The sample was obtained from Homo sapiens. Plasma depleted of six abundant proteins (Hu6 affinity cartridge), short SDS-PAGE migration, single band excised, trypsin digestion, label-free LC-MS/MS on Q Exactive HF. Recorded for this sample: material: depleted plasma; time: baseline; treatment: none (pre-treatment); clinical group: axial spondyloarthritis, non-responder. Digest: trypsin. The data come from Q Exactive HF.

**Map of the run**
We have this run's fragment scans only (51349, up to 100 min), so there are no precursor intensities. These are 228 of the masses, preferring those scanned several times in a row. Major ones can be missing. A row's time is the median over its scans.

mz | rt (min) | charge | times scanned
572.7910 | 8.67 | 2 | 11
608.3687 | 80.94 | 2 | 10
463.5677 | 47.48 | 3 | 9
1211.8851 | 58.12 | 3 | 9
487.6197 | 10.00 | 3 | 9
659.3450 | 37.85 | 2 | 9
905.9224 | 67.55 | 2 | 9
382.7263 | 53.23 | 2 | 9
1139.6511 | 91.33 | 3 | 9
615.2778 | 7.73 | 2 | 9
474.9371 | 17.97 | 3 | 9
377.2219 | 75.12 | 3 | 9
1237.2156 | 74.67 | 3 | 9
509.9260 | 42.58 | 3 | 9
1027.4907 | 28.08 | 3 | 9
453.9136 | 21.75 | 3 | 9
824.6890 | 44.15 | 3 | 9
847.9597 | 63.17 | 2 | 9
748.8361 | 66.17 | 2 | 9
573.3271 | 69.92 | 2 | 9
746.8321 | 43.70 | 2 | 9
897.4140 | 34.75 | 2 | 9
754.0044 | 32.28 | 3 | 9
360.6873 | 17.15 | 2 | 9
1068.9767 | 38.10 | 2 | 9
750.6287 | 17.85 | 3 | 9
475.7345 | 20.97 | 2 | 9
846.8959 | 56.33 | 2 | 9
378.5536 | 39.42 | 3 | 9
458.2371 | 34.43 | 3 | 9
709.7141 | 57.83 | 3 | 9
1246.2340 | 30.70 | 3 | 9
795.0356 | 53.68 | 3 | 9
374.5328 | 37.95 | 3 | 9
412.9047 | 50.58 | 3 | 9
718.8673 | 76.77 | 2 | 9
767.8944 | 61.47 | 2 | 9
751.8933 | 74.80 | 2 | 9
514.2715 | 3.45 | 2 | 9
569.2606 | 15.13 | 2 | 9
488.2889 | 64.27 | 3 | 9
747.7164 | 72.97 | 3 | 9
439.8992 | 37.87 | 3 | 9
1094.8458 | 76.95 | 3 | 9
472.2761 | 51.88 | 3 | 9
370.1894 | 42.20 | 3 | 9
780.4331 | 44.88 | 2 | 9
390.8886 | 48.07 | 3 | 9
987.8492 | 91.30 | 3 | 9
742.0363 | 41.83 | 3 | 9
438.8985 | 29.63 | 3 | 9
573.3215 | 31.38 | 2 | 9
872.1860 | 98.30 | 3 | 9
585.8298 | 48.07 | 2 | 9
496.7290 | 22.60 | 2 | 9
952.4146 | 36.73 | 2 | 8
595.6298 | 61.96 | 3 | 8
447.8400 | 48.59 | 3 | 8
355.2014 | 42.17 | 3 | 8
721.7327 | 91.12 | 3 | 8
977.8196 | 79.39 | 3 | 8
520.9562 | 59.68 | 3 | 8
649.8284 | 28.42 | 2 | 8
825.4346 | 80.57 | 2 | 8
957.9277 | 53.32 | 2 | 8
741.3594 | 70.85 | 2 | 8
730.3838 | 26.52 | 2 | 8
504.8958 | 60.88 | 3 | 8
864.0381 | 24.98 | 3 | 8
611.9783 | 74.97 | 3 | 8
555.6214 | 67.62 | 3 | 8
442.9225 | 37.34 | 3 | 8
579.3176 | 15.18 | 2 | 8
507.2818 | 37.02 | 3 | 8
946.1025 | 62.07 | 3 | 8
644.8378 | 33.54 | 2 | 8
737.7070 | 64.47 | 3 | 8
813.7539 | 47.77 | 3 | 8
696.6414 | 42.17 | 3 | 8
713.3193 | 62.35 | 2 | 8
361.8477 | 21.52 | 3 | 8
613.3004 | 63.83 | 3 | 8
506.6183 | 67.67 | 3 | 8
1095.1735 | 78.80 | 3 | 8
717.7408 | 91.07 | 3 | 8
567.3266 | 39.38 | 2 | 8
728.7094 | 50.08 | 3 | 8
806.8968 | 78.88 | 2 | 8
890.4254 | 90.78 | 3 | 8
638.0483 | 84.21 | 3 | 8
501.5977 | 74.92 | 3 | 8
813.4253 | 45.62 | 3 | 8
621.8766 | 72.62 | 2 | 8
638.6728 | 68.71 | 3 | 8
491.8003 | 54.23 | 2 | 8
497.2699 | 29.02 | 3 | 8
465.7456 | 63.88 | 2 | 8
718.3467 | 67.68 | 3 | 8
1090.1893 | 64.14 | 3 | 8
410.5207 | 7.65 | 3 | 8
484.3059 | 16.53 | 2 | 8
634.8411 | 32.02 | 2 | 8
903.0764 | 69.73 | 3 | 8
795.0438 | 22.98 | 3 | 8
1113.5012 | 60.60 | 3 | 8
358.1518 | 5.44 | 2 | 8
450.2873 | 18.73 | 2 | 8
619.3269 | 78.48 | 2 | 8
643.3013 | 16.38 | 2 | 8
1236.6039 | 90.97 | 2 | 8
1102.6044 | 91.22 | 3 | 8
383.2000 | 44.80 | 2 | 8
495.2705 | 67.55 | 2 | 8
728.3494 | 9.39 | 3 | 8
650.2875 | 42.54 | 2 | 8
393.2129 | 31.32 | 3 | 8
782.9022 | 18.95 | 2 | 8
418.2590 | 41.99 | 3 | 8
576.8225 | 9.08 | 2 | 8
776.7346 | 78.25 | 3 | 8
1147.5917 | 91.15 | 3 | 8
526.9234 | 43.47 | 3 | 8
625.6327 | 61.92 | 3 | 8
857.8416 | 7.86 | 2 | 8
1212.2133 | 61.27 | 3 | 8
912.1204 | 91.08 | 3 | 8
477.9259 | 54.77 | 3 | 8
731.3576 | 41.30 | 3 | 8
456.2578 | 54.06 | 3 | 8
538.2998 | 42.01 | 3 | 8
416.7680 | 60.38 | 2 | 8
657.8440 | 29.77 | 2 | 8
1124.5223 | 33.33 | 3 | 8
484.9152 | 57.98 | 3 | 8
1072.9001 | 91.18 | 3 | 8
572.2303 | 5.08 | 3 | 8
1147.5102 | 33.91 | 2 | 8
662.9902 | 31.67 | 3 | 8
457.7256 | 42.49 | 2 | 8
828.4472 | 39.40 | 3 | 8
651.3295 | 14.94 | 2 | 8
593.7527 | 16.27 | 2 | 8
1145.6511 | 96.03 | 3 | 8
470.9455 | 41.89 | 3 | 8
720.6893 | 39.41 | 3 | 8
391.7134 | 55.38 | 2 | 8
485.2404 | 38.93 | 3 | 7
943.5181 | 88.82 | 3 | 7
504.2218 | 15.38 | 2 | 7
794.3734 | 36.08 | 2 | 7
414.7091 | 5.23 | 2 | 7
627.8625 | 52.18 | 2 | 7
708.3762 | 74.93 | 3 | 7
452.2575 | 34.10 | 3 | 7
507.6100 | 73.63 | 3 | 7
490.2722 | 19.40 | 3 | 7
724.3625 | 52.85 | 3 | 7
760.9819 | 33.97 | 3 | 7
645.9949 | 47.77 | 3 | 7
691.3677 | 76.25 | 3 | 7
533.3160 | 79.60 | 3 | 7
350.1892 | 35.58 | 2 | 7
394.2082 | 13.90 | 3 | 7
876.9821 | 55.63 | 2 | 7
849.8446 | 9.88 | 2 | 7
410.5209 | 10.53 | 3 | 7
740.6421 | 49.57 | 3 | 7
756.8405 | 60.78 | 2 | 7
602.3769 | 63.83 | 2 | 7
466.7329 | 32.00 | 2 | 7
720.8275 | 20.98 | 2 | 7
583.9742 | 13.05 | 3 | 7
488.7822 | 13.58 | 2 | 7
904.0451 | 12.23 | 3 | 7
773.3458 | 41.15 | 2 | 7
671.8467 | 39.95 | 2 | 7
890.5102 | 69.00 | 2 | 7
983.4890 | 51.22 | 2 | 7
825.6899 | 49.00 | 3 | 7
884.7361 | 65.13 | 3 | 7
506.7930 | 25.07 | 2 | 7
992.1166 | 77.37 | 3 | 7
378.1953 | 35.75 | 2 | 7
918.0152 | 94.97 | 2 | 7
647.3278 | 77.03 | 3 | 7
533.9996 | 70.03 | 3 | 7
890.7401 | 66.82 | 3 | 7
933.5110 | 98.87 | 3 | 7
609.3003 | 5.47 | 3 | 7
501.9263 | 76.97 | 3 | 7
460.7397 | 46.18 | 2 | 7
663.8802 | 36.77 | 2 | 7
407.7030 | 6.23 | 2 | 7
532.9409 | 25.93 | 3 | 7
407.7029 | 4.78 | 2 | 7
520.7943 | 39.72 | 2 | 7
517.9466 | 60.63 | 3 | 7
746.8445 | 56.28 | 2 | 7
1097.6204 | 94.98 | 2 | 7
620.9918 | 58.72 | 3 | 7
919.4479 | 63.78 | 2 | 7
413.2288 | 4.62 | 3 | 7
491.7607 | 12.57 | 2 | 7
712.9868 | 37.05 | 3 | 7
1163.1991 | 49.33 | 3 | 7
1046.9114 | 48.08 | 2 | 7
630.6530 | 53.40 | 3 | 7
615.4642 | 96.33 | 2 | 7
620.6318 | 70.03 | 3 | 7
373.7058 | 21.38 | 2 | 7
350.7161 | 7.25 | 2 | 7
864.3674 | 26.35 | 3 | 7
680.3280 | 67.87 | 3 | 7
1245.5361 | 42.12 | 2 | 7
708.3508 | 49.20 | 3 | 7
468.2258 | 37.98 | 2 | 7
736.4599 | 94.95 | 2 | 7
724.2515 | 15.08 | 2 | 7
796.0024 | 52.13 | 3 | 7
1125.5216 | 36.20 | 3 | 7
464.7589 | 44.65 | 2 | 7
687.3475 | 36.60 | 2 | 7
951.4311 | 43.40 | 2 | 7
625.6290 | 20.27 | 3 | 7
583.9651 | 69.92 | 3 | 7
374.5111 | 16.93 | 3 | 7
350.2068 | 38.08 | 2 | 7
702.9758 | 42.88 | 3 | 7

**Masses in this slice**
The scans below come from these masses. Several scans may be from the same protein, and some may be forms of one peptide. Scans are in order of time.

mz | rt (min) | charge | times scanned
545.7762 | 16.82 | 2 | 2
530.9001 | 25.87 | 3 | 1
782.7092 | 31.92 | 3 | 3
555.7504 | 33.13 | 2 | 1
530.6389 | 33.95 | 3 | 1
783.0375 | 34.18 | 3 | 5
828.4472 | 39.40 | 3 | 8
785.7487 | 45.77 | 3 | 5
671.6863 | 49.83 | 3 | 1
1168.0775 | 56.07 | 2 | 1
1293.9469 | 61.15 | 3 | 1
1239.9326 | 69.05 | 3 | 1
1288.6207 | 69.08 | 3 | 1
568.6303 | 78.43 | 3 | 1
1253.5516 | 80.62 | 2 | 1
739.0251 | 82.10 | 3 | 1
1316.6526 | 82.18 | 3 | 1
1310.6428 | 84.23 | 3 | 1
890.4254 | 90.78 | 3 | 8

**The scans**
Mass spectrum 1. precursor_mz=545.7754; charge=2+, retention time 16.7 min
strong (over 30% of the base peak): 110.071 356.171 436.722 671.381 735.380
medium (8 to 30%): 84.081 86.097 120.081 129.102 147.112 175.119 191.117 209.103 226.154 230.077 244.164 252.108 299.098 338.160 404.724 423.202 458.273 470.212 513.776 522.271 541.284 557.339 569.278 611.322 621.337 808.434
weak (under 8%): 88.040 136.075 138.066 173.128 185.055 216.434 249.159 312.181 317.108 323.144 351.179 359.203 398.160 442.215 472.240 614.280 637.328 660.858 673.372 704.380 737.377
Plausible peptides:
1) FAHNVVTM[Oxidation]R (99%)
Source protein: Inter-alpha-trypsin inhibitor heavy chain H3 (ITIH3, Q06033)
Explained peaks:
110.071 → H immonium
120.081 → F immonium
175.119 → y1
191.117 → a2
209.103 → int AH
252.108 → int HN
323.144 → int AHN
338.160 → b3-H2O
351.179 → int HNV
356.171 → b3
359.203 → y3-CH4SO
404.724 → y7-CH4SO++
423.202 → y3
436.722 → y7++
442.215 → a4
458.273 → y4-CH4SO
470.212 → b4
472.240 → y8++
513.776 → precursor-CH4SO++
522.271 → y4
541.284 → a5
557.339 → y5-CH4SO
569.278 → b5
621.337 → y5
671.381 → y6-CH4SO
735.380 → y6

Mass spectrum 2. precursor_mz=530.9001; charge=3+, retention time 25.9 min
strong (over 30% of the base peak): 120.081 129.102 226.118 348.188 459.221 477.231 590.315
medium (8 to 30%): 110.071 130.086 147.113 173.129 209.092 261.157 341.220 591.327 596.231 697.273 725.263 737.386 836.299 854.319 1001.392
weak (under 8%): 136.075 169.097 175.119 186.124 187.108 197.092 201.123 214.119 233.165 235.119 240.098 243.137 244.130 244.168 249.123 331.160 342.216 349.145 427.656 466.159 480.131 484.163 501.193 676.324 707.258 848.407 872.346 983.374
Plausible peptides:
1) VNKDDEEFIESNK and an aluminium ion in place of three protons (+23.958 Da), position not fixed by the fragments (90%)
Source protein: Ceruloplasmin (CP, P00450)
Explained peaks:
120.081 → F immonium
129.102 → y1-H2O
130.086 → y1-NH3
147.113 → y1
186.124 → a2
197.092 → b2-NH3
214.119 → b2
244.130 → y2-NH3
261.157 → y2
331.160 → y3-NH3
342.216 → b3
348.188 → y3
427.656 → b7++
459.221 → y4-H2O
477.231 → y4
501.193 → b8++
590.315 → y5
596.231 → b5
697.273 → a6
707.258 → b6-H2O
725.263 → b6
737.386 → y6
836.299 → b7-H2O
848.407 → y7-H2O
854.319 → b7
983.374 → b8-H2O
1001.392 → b8

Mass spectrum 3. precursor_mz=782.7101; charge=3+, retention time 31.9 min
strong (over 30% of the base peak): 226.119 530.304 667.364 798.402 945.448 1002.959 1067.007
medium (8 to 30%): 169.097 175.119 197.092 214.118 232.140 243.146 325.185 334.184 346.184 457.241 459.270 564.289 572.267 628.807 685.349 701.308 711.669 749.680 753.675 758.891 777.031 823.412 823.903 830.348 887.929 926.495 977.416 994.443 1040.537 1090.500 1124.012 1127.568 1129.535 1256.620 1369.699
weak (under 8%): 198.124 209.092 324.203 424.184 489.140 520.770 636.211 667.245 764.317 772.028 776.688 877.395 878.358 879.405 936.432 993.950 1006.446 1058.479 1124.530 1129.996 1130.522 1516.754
Plausible peptides:
1) VNKDDEEFIESNKMHAINGR (99%)
Source protein: Ceruloplasmin (CP, P00450)
Explained peaks:
175.119 → y1
197.092 → b2-NH3
214.118 → b2
232.140 → y2
243.146 → int NK
324.203 → b3-H2O
325.185 → b3-NH3
334.184 → y6++
346.184 → y3
457.241 → b4
459.270 → y4
520.770 → y9++
530.304 → y5
564.289 → y10++
572.267 → b5
628.807 → y11++
667.364 → y6
685.349 → y12++
701.308 → b6
711.669 → y18+++
749.680 → y19+++
758.891 → y13++
777.031 → precursor-NH3+++
798.402 → y7
823.412 → y14++
830.348 → b7
879.405 → y15-NH3++
887.929 → y15++
926.495 → y8
936.432 → y16-H2O++
945.448 → y16++
977.416 → b8
993.950 → y17-H2O++
994.443 → y17-NH3++
1002.959 → y17++
1040.537 → y9
1058.479 → y18-NH3++
1067.007 → y18++
1090.500 → b9
1124.012 → y19++
1127.568 → y10
1256.620 → y11
1369.699 → y12
1516.754 → y13

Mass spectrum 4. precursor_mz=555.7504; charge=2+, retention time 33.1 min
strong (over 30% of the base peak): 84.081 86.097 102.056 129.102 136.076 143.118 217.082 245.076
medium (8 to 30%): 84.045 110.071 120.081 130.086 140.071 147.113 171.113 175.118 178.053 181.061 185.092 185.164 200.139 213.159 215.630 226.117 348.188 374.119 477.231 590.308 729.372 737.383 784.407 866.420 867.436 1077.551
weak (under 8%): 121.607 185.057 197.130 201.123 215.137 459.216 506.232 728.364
Against scan 2, this peptide measures about 480.19 Da lighter. Recurring here: that scan's y1, y3, y4, y5 and y6. Shifted by that mass: scan 2's b6 to 245.076 (b2 here), b7 to 374.119 (b3 here).
Plausible peptides:
1) DEEFIESNK (99%)
Source protein: Ceruloplasmin (CP, P00450)
Explained peaks:
84.045 → E-H2O immonium
84.081 → K-NH3 immonium
86.097 → L/I immonium
102.056 → E immonium
120.081 → F immonium
129.102 → y1-H2O
130.086 → y1-NH3
147.113 → y1
217.082 → a2
245.076 → b2
348.188 → y3
374.119 → b3
459.216 → y4-H2O
477.231 → y4
590.308 → y5
737.383 → y6
866.420 → y7

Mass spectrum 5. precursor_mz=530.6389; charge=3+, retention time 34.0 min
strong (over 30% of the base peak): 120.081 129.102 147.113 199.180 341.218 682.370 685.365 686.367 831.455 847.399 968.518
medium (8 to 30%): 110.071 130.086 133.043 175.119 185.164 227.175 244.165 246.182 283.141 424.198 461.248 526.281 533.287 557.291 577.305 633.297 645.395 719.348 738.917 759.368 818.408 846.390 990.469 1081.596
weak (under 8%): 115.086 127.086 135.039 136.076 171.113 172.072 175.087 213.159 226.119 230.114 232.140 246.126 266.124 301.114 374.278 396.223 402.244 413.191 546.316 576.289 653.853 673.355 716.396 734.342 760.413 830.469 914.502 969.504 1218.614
Plausible peptides:
1) ILGPQLHADVGDKVK (99%)
Source protein: Ceruloplasmin (CP, P00450)
Explained peaks:
110.071 → H immonium
129.102 → y1-H2O
130.086 → y1-NH3
147.113 → y1
199.180 → a2
227.175 → b2
246.182 → y2
283.141 → int GPQ
374.278 → y3
396.223 → int LGPQ
546.316 → y5
645.395 → y6
653.853 → y12++
673.355 → y13-H2O++
682.370 → y13++
738.917 → y14++
760.413 → y7
831.455 → y8
968.518 → y9
1081.596 → y10

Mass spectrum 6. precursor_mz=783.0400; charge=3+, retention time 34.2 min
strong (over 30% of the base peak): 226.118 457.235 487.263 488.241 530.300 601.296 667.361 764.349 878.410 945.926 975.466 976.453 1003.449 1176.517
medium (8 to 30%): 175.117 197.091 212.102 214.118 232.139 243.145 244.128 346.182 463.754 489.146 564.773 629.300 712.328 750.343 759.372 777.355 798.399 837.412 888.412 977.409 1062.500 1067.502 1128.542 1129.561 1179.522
Relative to scan 3, the neutral mass is about 0.99 Da heavier. Shared peaks include that scan's b4, b8, y1, y2, y3, y5, y6 and y7. Moved by the same mass, divided by the ion's charge: that scan's y10 to 1128.542, y10++ to 564.773, y11++ to 629.300, y13++ to 759.372, y15++ to 888.412.
Plausible peptides:
1) VNKDDEEFIESN[Deamidated]KMHAINGR (98%)
Source protein: Ceruloplasmin (CP, P00450)
Explained peaks:
175.117 → y1
197.091 → b2-NH3
214.118 → b2
232.139 → y2
243.145 → int NK
244.128 → int KD
346.182 → y3
457.235 → b4
463.754 → y8++
489.146 → int DDEE
530.300 → y5
564.773 → y10++
629.300 → y11++
667.361 → y6
759.372 → y13++
777.355 → precursor-NH3+++
798.399 → y7
888.412 → y15++
945.926 → y16++
977.409 → b8
1003.449 → y17++
1067.502 → y18++
1128.542 → y10

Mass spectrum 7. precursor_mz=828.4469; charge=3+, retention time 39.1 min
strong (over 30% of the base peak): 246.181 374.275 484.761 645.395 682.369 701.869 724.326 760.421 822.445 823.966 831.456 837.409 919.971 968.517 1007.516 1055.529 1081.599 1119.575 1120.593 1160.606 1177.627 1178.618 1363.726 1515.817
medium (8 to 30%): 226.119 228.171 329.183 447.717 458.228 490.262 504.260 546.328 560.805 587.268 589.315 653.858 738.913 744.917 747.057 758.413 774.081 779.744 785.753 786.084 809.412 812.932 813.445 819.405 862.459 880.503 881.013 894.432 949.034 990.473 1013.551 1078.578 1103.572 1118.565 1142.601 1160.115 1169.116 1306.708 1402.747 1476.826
Relative to scan 5, this peptide measures about 893.42 Da heavier. Shared peaks include that scan's y6, y7, y8, y9, y10, y12++, y13++ and y14++. Moved by the same mass: scan 5's b2 to 1120.593 (b10 here).
Plausible peptides:
1) KAEEEHLGILGPQLHADVGDKVK (99%)
Source protein: Ceruloplasmin (CP, P00450)
Explained peaks:
226.119 → int PQ
228.171 → y2-H2O
246.181 → y2
329.183 → b3
374.275 → y3
447.717 → b8++
458.228 → b4
484.761 → y9++
504.260 → b9++
546.328 → y5
560.805 → b10++
587.268 → b5
589.315 → b11++
645.395 → y6
653.858 → y12++
682.369 → y13++
701.869 → b13++
724.326 → b6
738.913 → y14++
758.413 → b14++
760.421 → y7
785.753 → y22+++
786.084 → y22+++ M+1
809.412 → a7
813.445 → y8-H2O
819.405 → b7-H2O
822.445 → precursor-H2O+++
823.966 → y16++
831.456 → y8
837.409 → b7
862.459 → b16++
880.503 → y17++
881.013 → y17++ M+1
894.432 → b8
919.971 → b17++
949.034 → y18++
968.517 → y9
1007.516 → b9
1013.551 → y19++
1055.529 → b20++
1081.599 → y10
1103.572 → b10-NH3
1119.575 → b21++
1120.593 → b10
1142.601 → y21++
1160.115 → b22-H2O++
1160.606 → b11-NH3
1169.116 → b22++
1177.627 → b11
1306.708 → y12
1363.726 → y13
1402.747 → b13
1476.826 → y14
1515.817 → b14

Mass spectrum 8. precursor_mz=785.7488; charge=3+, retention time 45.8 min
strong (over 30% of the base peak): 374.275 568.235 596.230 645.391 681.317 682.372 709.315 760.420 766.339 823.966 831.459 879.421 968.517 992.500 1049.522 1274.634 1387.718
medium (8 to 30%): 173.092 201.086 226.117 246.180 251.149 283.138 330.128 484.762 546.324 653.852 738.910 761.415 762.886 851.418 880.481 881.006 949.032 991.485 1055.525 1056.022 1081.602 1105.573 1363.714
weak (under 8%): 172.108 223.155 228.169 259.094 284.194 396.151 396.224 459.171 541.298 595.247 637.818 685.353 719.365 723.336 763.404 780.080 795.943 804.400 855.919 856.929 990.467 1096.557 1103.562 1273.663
Compared with scan 7, this peptide measures about 128.09 Da lighter. Recurring here: scan 7's y9++, y10, y12++, y13, y13++, y14++, y16++ and y18++. Shifted by that mass: that scan's b3 to 201.086 (b2 here), b4 to 330.128 (b3 here), b5 to 459.171 (b4 here), b6 to 596.230 (b5 here), b7 to 709.315 (b6 here).
Plausible peptides:
1) AEEEHLGILGPQLHADVGDKVK (99%)
Source protein: Ceruloplasmin (CP, P00450)
Explained peaks:
173.092 → a2
201.086 → b2
223.155 → int HL-CO
226.117 → int PQ
228.169 → y2-H2O
246.180 → y2
251.149 → int HL
259.094 → int EE
283.138 → int GPQ
284.194 → int LGI
330.128 → b3
374.275 → y3
396.151 → int EEH
396.224 → int LGPQ
459.171 → b4
484.762 → y9++
541.298 → y10++
546.324 → y5
568.235 → a5
596.230 → b5
637.818 → b12++
645.391 → y6
653.852 → y12++
681.317 → a6
682.372 → y13++
685.353 → b13-H2O++
709.315 → b6
738.910 → y14++
760.420 → y7
762.886 → b14++
766.339 → b7
780.080 → precursor-NH3+++
823.966 → y16++
831.459 → y8
851.418 → a8
855.919 → b16++
879.421 → b8
949.032 → y18++
968.517 → y9
991.485 → b19++
992.500 → b9
1049.522 → b10
1055.525 → b20++
1056.022 → b20++ M+1
1081.602 → y10
1096.557 → b21-NH3++
1274.634 → b12
1363.714 → y13
1387.718 → b13

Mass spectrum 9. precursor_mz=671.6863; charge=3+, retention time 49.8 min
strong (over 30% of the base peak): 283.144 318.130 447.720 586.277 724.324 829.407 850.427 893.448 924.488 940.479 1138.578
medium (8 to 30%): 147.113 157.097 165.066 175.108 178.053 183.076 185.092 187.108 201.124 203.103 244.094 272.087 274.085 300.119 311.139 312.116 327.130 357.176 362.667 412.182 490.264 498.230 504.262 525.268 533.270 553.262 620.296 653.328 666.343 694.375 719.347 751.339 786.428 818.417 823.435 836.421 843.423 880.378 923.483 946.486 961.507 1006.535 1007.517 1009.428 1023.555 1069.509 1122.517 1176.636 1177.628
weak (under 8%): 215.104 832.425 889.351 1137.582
Relative to scan 7, the neutral mass is about 470.28 Da lighter. Recurring here: scan 7's b6, b8++, b9, b9++ and b11. Shifted by that mass: scan 7's y6 to 175.108 (y2 here), y9 to 498.230 (y5 here), y12 to 836.421 (y8 here), y13 to 893.448 (y9 here), y14 to 1006.535 (y10 here).
Plausible peptides:
1) KAEEEHLGILGPQLHADVG (90%)
Source protein: Ceruloplasmin (CP, P00450)
Explained peaks:
157.097 → y2-H2O
175.108 → y2
362.667 → b6++
447.720 → b8++
498.230 → y5
504.262 → b9++
724.324 → b6
818.417 → y8-H2O
836.421 → y8
893.448 → y9
1006.535 → y10
1007.517 → b9
1176.636 → y12
1177.628 → b11

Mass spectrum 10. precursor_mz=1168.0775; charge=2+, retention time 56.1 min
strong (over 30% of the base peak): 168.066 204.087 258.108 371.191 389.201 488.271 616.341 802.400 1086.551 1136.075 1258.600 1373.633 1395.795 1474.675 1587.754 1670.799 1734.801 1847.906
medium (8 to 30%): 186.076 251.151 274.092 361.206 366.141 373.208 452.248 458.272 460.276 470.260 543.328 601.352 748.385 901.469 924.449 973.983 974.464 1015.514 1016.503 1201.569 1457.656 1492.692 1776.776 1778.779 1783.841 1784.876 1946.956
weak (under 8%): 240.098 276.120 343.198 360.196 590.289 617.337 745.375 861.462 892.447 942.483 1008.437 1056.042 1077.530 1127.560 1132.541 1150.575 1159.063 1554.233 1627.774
Plausible peptides:
1) STSIVIM[Oxidation]LTDGDANVGESRPEK (99%)
Source protein: Inter-alpha-trypsin inhibitor heavy chain H3 (ITIH3, Q06033)
Explained peaks:
258.108 → b3-H2O
276.120 → b3
360.196 → int VIM[Oxidation]
361.206 → a4
371.191 → b4-H2O
373.208 → y3
389.201 → b4
460.276 → a5
470.260 → b5-H2O
488.271 → b5
601.352 → b6
616.341 → y5
745.375 → y6
748.385 → b7
802.400 → y7
861.462 → b8
892.447 → y17-CH4SO++
901.469 → y8
924.449 → y17++
973.983 → y18++
1015.514 → y9
1077.530 → b10
1086.551 → y10
1136.075 → precursor-CH4SO++
1159.063 → precursor-H2O++
1201.569 → y11
1258.600 → y12
1373.633 → y13
1457.656 → y14-NH3
1474.675 → y14
1587.754 → y15
1670.799 → y16-CH4SO
1734.801 → y16
1847.906 → y17
1946.956 → y18

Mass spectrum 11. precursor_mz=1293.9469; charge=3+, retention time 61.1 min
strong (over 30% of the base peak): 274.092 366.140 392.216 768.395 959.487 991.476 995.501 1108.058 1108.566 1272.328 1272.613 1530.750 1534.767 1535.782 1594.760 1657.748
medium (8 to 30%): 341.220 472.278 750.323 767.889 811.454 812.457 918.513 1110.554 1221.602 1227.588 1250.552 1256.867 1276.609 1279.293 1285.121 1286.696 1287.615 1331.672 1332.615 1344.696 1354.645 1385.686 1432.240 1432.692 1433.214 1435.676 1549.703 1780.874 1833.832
Plausible peptides:
1) TPGIWLLHC[Carbamidomethyl]HVTDHIHAGM[Oxidation]ETTYTVLQNEDTKSG at M+2 (60%)
Source protein: Ceruloplasmin (CP, P00450), if the peptide is right
Explained peaks:
392.216 → y4
750.323 → y7
918.513 → b8
959.487 → b16++
991.476 → y9
1287.615 → precursor-NH3+++
1354.645 → y12
1530.750 → b13
1780.874 → b15

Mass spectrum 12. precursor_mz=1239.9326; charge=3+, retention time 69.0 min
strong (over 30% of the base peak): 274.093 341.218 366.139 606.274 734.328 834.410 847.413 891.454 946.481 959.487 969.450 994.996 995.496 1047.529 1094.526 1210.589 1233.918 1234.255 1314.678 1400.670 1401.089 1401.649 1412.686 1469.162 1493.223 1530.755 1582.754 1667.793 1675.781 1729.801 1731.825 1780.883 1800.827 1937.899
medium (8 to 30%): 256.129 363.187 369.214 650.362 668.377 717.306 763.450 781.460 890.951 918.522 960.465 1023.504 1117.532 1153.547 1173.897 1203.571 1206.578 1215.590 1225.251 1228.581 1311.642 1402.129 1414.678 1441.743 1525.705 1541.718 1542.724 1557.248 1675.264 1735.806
Plausible peptides:
1) TPGIWLLHC[Carbamidomethyl]HVTDHIHAGMETTYTVLQNEDTK (99%)
Source protein: Ceruloplasmin (CP, P00450)
Explained peaks:
256.129 → b3
341.218 → a4
363.187 → y3
369.214 → b4
606.274 → y5
650.362 → b6-H2O
668.377 → b6
717.306 → y6-NH3
734.328 → y6
763.450 → b7-H2O
781.460 → b7
834.410 → b14++
847.413 → y7
890.951 → b15++
891.454 → b15++ M+1
918.522 → b8
946.481 → y8
959.487 → b16++
969.450 → y17++
994.996 → b17++
995.496 → b17++ M+1
1023.504 → b18++
1047.529 → y9
1094.526 → y19++
1153.547 → b20++
1173.897 → y30+++
1210.589 → y10
1215.590 → b10
1233.918 → precursor-H2O+++
1234.255 → precursor-NH3+++
1311.642 → y11
1314.678 → b11
1412.686 → y12
1469.162 → y25++
1525.705 → y26++
1530.755 → b13
1541.718 → y13
1542.724 → y13 M+1
1667.793 → b14
1675.264 → y28++
1729.801 → y15
1731.825 → y29++
1735.806 → b30++
1780.883 → b15
1800.827 → y16
1937.899 → y17

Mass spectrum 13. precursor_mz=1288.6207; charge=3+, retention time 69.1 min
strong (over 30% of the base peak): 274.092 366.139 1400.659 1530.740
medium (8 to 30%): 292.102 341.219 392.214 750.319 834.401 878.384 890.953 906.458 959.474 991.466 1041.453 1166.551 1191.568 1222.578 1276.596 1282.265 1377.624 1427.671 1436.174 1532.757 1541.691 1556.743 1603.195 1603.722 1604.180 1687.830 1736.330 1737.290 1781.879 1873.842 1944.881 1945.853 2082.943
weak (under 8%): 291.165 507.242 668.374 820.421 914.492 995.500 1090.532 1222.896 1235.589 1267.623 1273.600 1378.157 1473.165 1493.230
Plausible peptides:
1) TPGIWLLHC[Carbamidomethyl]HVTDHIHAGMETTYTVLQNEDTKSG at M+2 (90%)
Source protein: Ceruloplasmin (CP, P00450)
Explained peaks:
291.165 → y3
341.219 → int VLQ
392.214 → y4
507.242 → y5
668.374 → b6
750.319 → y7
834.401 → b14++
878.384 → y8
890.953 → b15++
959.474 → b16++
991.466 → y9
1090.532 → y10
1166.551 → y21++
1191.568 → y11
1282.265 → precursor-NH3+++
1377.624 → b24-H2O++
1436.174 → b25++
1530.740 → b13
1556.743 → y14
1873.842 → y17
1944.881 → y18

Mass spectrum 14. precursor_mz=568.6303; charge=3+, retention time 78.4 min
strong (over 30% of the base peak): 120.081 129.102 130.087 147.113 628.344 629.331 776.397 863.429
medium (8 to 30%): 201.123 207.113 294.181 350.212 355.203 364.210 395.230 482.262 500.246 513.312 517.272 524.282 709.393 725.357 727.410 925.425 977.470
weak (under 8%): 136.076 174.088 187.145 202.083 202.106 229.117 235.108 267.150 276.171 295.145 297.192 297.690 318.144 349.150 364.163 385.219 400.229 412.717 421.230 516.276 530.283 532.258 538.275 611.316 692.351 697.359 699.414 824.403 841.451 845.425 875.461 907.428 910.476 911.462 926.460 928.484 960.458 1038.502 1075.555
Plausible peptides:
1) DLRDKVNSFFSTFK (99%)
Source protein: Apolipoprotein A-IV (APOA4, P06727)
Explained peaks:
120.081 → F immonium
129.102 → y1-H2O
130.087 → y1-NH3
147.113 → y1
174.088 → int NS-CO
201.123 → a2
202.083 → int NS
207.113 → int SF-CO
229.117 → b2
235.108 → int SF
267.150 → int FF-CO
276.171 → y2-H2O
294.181 → y2
295.145 → int FF
349.150 → int NSF
355.203 → b6-H2O++
364.210 → b6++
385.219 → b3
395.230 → y3
400.229 → int RDK
412.717 → b7-NH3++
421.230 → b7++
482.262 → y4
500.246 → b4
513.312 → int LRDK
530.283 → y13+++
538.275 → b9++
611.316 → b5-NH3
628.344 → b5
629.331 → y5
699.414 → a6
709.393 → b6-H2O
727.410 → b6
776.397 → y6
841.451 → b7
845.425 → y7-H2O
863.429 → y7
910.476 → b8-H2O
911.462 → b8-NH3
928.484 → b8
977.470 → y8
1075.555 → b9

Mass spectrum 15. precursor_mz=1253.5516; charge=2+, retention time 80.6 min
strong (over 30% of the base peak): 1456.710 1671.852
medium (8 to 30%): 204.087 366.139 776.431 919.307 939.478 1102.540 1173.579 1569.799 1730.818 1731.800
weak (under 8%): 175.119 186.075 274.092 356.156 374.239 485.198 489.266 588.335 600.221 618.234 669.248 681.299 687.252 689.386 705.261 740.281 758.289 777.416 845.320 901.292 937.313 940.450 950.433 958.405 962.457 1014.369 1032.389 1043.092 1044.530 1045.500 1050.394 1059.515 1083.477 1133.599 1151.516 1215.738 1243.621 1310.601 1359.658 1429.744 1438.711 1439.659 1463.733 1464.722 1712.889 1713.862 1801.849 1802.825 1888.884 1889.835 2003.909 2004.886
Plausible peptides: not identified

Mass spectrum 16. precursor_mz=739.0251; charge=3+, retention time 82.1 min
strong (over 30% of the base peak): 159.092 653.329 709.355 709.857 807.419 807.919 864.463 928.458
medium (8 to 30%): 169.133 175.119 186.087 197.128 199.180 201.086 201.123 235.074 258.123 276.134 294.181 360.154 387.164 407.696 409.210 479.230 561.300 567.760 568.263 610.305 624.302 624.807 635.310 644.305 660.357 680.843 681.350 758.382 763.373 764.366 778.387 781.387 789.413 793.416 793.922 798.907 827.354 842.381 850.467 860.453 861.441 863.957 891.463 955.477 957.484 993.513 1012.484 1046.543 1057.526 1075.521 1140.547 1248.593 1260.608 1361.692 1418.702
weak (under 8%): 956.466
Plausible peptides:
1) M[Oxidation]SAQTHGLLGQFFQPFDFK (99%)
Source protein: Inter-alpha-trypsin inhibitor heavy chain H3 (ITIH3, Q06033)
Explained peaks:
235.074 → b2
294.181 → y2
360.154 → int PFD
409.210 → y3
635.310 → y5-H2O
644.305 → b12++
653.329 → y5
763.373 → y6-H2O
764.366 → y6-NH3
778.387 → b8-CH4SO
781.387 → y6
842.381 → b8
891.463 → y15++
928.458 → y7
955.477 → b9
1012.484 → b10
1057.526 → y8-H2O
1075.521 → y8
1140.547 → b11
1260.608 → y10

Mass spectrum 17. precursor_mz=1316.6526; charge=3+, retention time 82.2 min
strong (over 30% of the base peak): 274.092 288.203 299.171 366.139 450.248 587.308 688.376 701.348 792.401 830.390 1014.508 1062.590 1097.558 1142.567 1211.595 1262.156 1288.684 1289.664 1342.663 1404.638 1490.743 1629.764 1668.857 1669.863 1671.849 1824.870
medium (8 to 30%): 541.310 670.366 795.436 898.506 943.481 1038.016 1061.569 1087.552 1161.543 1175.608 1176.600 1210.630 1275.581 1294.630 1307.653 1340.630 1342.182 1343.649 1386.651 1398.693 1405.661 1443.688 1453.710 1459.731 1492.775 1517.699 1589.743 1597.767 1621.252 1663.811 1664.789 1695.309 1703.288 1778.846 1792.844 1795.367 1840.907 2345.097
Plausible peptides:
1) NAIGGKFPLYNLGFGNNLNYNFLENM[Oxidation]ALENHGFAR at M+2 (95%)
Source protein: Inter-alpha-trypsin inhibitor heavy chain H3 (ITIH3, Q06033)
Explained peaks:
299.171 → b3
450.248 → y4
541.310 → b6
587.308 → y5
670.366 → b7-H2O
688.376 → b7
701.348 → y6
830.390 → y7
898.506 → b9
943.481 → y8
1014.508 → y9
1061.569 → b10
1161.543 → y10
1175.608 → b11
1211.595 → y11-CH4SO
1275.581 → y11
1288.684 → b12
1340.630 → y12-CH4SO
1404.638 → y12
1453.710 → y13-CH4SO
1492.775 → b14
1517.699 → y13
1597.767 → y28-CH4SO++
1621.252 → y28-NH3++
1629.764 → y28++
1664.789 → y14
1703.288 → y29++
1778.846 → y15

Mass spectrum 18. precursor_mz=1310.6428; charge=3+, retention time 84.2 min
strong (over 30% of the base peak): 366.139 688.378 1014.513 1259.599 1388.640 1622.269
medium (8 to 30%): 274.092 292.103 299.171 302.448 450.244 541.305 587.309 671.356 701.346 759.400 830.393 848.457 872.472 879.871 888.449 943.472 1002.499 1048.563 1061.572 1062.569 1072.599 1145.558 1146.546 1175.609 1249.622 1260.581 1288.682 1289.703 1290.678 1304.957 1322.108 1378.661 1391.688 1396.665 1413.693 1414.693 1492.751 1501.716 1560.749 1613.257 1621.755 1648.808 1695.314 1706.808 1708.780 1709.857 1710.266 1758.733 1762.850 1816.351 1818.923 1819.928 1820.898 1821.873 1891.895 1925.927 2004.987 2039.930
Plausible peptides:
1) NAIGGKFPLYNLGFGNNLNYNFLENMALENHGFAR (99%)
Source protein: Inter-alpha-trypsin inhibitor heavy chain H3 (ITIH3, Q06033)
Explained peaks:
299.171 → b3
450.244 → y4
541.305 → b6
587.309 → y5
671.356 → b7-NH3
688.378 → b7
701.346 → y6
830.393 → y7
943.472 → y8
1014.513 → y9
1061.572 → b10
1062.569 → b10 M+1
1145.558 → y10
1175.609 → b11
1259.599 → y11
1288.682 → b12
1304.957 → precursor-NH3+++
1388.640 → y12
1501.716 → y13
1613.257 → y28-NH3++
1621.755 → y28++
1622.269 → y28++ M+1
1648.808 → y14
1695.314 → y29++
1762.850 → y15
1816.351 → y32++
1925.927 → y16
2039.930 → y17

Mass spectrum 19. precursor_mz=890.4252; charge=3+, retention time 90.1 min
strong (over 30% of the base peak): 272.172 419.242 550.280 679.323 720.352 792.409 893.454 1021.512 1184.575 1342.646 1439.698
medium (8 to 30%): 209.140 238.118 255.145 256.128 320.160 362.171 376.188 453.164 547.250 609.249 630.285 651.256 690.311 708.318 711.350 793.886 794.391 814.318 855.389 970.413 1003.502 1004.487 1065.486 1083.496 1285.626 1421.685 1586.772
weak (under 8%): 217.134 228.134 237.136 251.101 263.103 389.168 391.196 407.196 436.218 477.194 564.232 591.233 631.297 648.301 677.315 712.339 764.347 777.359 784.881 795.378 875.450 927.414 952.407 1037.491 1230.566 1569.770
Plausible peptides:
1) GVYSSDVFDIFPGTYQTLEMFPR (99%)
Source protein: Ceruloplasmin (CP, P00450)
Explained peaks:
238.118 → int PGT-H2O
251.101 → int YS
255.145 → y2-NH3
256.128 → int PGT
263.103 → int FD
272.172 → y2
320.160 → b3
362.171 → int DVF
376.188 → int FDI
389.168 → int SSDV
407.196 → b4
419.242 → y3
453.164 → int YSSD
477.194 → int DVFD
547.250 → int PGTYQ
550.280 → y4
609.249 → b6
648.301 → int PGTYQT
679.323 → y5
690.311 → b7-H2O
708.318 → b7
711.350 → y12-H2O++
720.352 → y12++
784.881 → y13-H2O++
792.409 → y6
793.886 → y13++
794.391 → y13++ M+1
855.389 → b8
875.450 → y7-H2O
893.454 → y7
952.407 → b9-H2O
970.413 → b9
1003.502 → y8-H2O
1004.487 → y8-NH3
1021.512 → y8
1065.486 → b10-H2O
1083.496 → b10
1184.575 → y9
1230.566 → b11
1285.626 → y10
1342.646 → y11
1421.685 → y12-H2O
1439.698 → y12
1586.772 → y13

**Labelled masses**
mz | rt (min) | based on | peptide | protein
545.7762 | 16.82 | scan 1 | FAHNVVTM[Oxidation]R | ITIH3
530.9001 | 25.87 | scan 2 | VNKDDEEFIESNK with an aluminium ion in place of three protons (+23.958 Da) (unlocalised) | CP
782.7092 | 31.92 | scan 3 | VNKDDEEFIESNKMHAINGR | CP
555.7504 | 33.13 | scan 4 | DEEFIESNK | CP
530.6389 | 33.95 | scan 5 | ILGPQLHADVGDKVK | CP
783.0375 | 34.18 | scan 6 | VNKDDEEFIESN[Deamidated]KMHAINGR | CP
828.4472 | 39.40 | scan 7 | KAEEEHLGILGPQLHADVGDKVK | CP
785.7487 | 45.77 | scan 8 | AEEEHLGILGPQLHADVGDKVK | CP
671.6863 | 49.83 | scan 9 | KAEEEHLGILGPQLHADVG | CP
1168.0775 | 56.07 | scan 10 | STSIVIM[Oxidation]LTDGDANVGESRPEK | ITIH3
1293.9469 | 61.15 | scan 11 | TPGIWLLHC[Carbamidomethyl]HVTDHIHAGM[Oxidation]ETTYTVLQNEDTKSG at M+2 (uncertain) | CP, if the peptide is right
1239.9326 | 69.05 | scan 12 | TPGIWLLHC[Carbamidomethyl]HVTDHIHAGMETTYTVLQNEDTK | CP
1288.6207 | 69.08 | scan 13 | TPGIWLLHC[Carbamidomethyl]HVTDHIHAGMETTYTVLQNEDTKSG at M+2 | CP
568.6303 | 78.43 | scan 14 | DLRDKVNSFFSTFK | APOA4
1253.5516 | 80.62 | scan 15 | unassigned | -
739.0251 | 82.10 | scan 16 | M[Oxidation]SAQTHGLLGQFFQPFDFK | ITIH3
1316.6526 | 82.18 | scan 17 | NAIGGKFPLYNLGFGNNLNYNFLENM[Oxidation]ALENHGFAR at M+2 | ITIH3
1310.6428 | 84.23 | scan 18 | NAIGGKFPLYNLGFGNNLNYNFLENMALENHGFAR | ITIH3
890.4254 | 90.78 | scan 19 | GVYSSDVFDIFPGTYQTLEMFPR | CP

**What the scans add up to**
- Scans 1, 10, 16, 17 and 18: 4 peptides of Inter-alpha-trypsin inhibitor heavy chain H3 (ITIH3, Q06033). These scans cover residues 58-66, 386-407, 414-448 and 802-820 of its 890 residues.
- Scans 2, 3, 4, 5, 6, 7, 8, 9, 12, 13 and 19: 10 peptides of Ceruloplasmin (CP, P00450). These scans cover residues 799-821, 945-964 and 1009-1065 of its 1065 residues. Scan 11 may belong here too.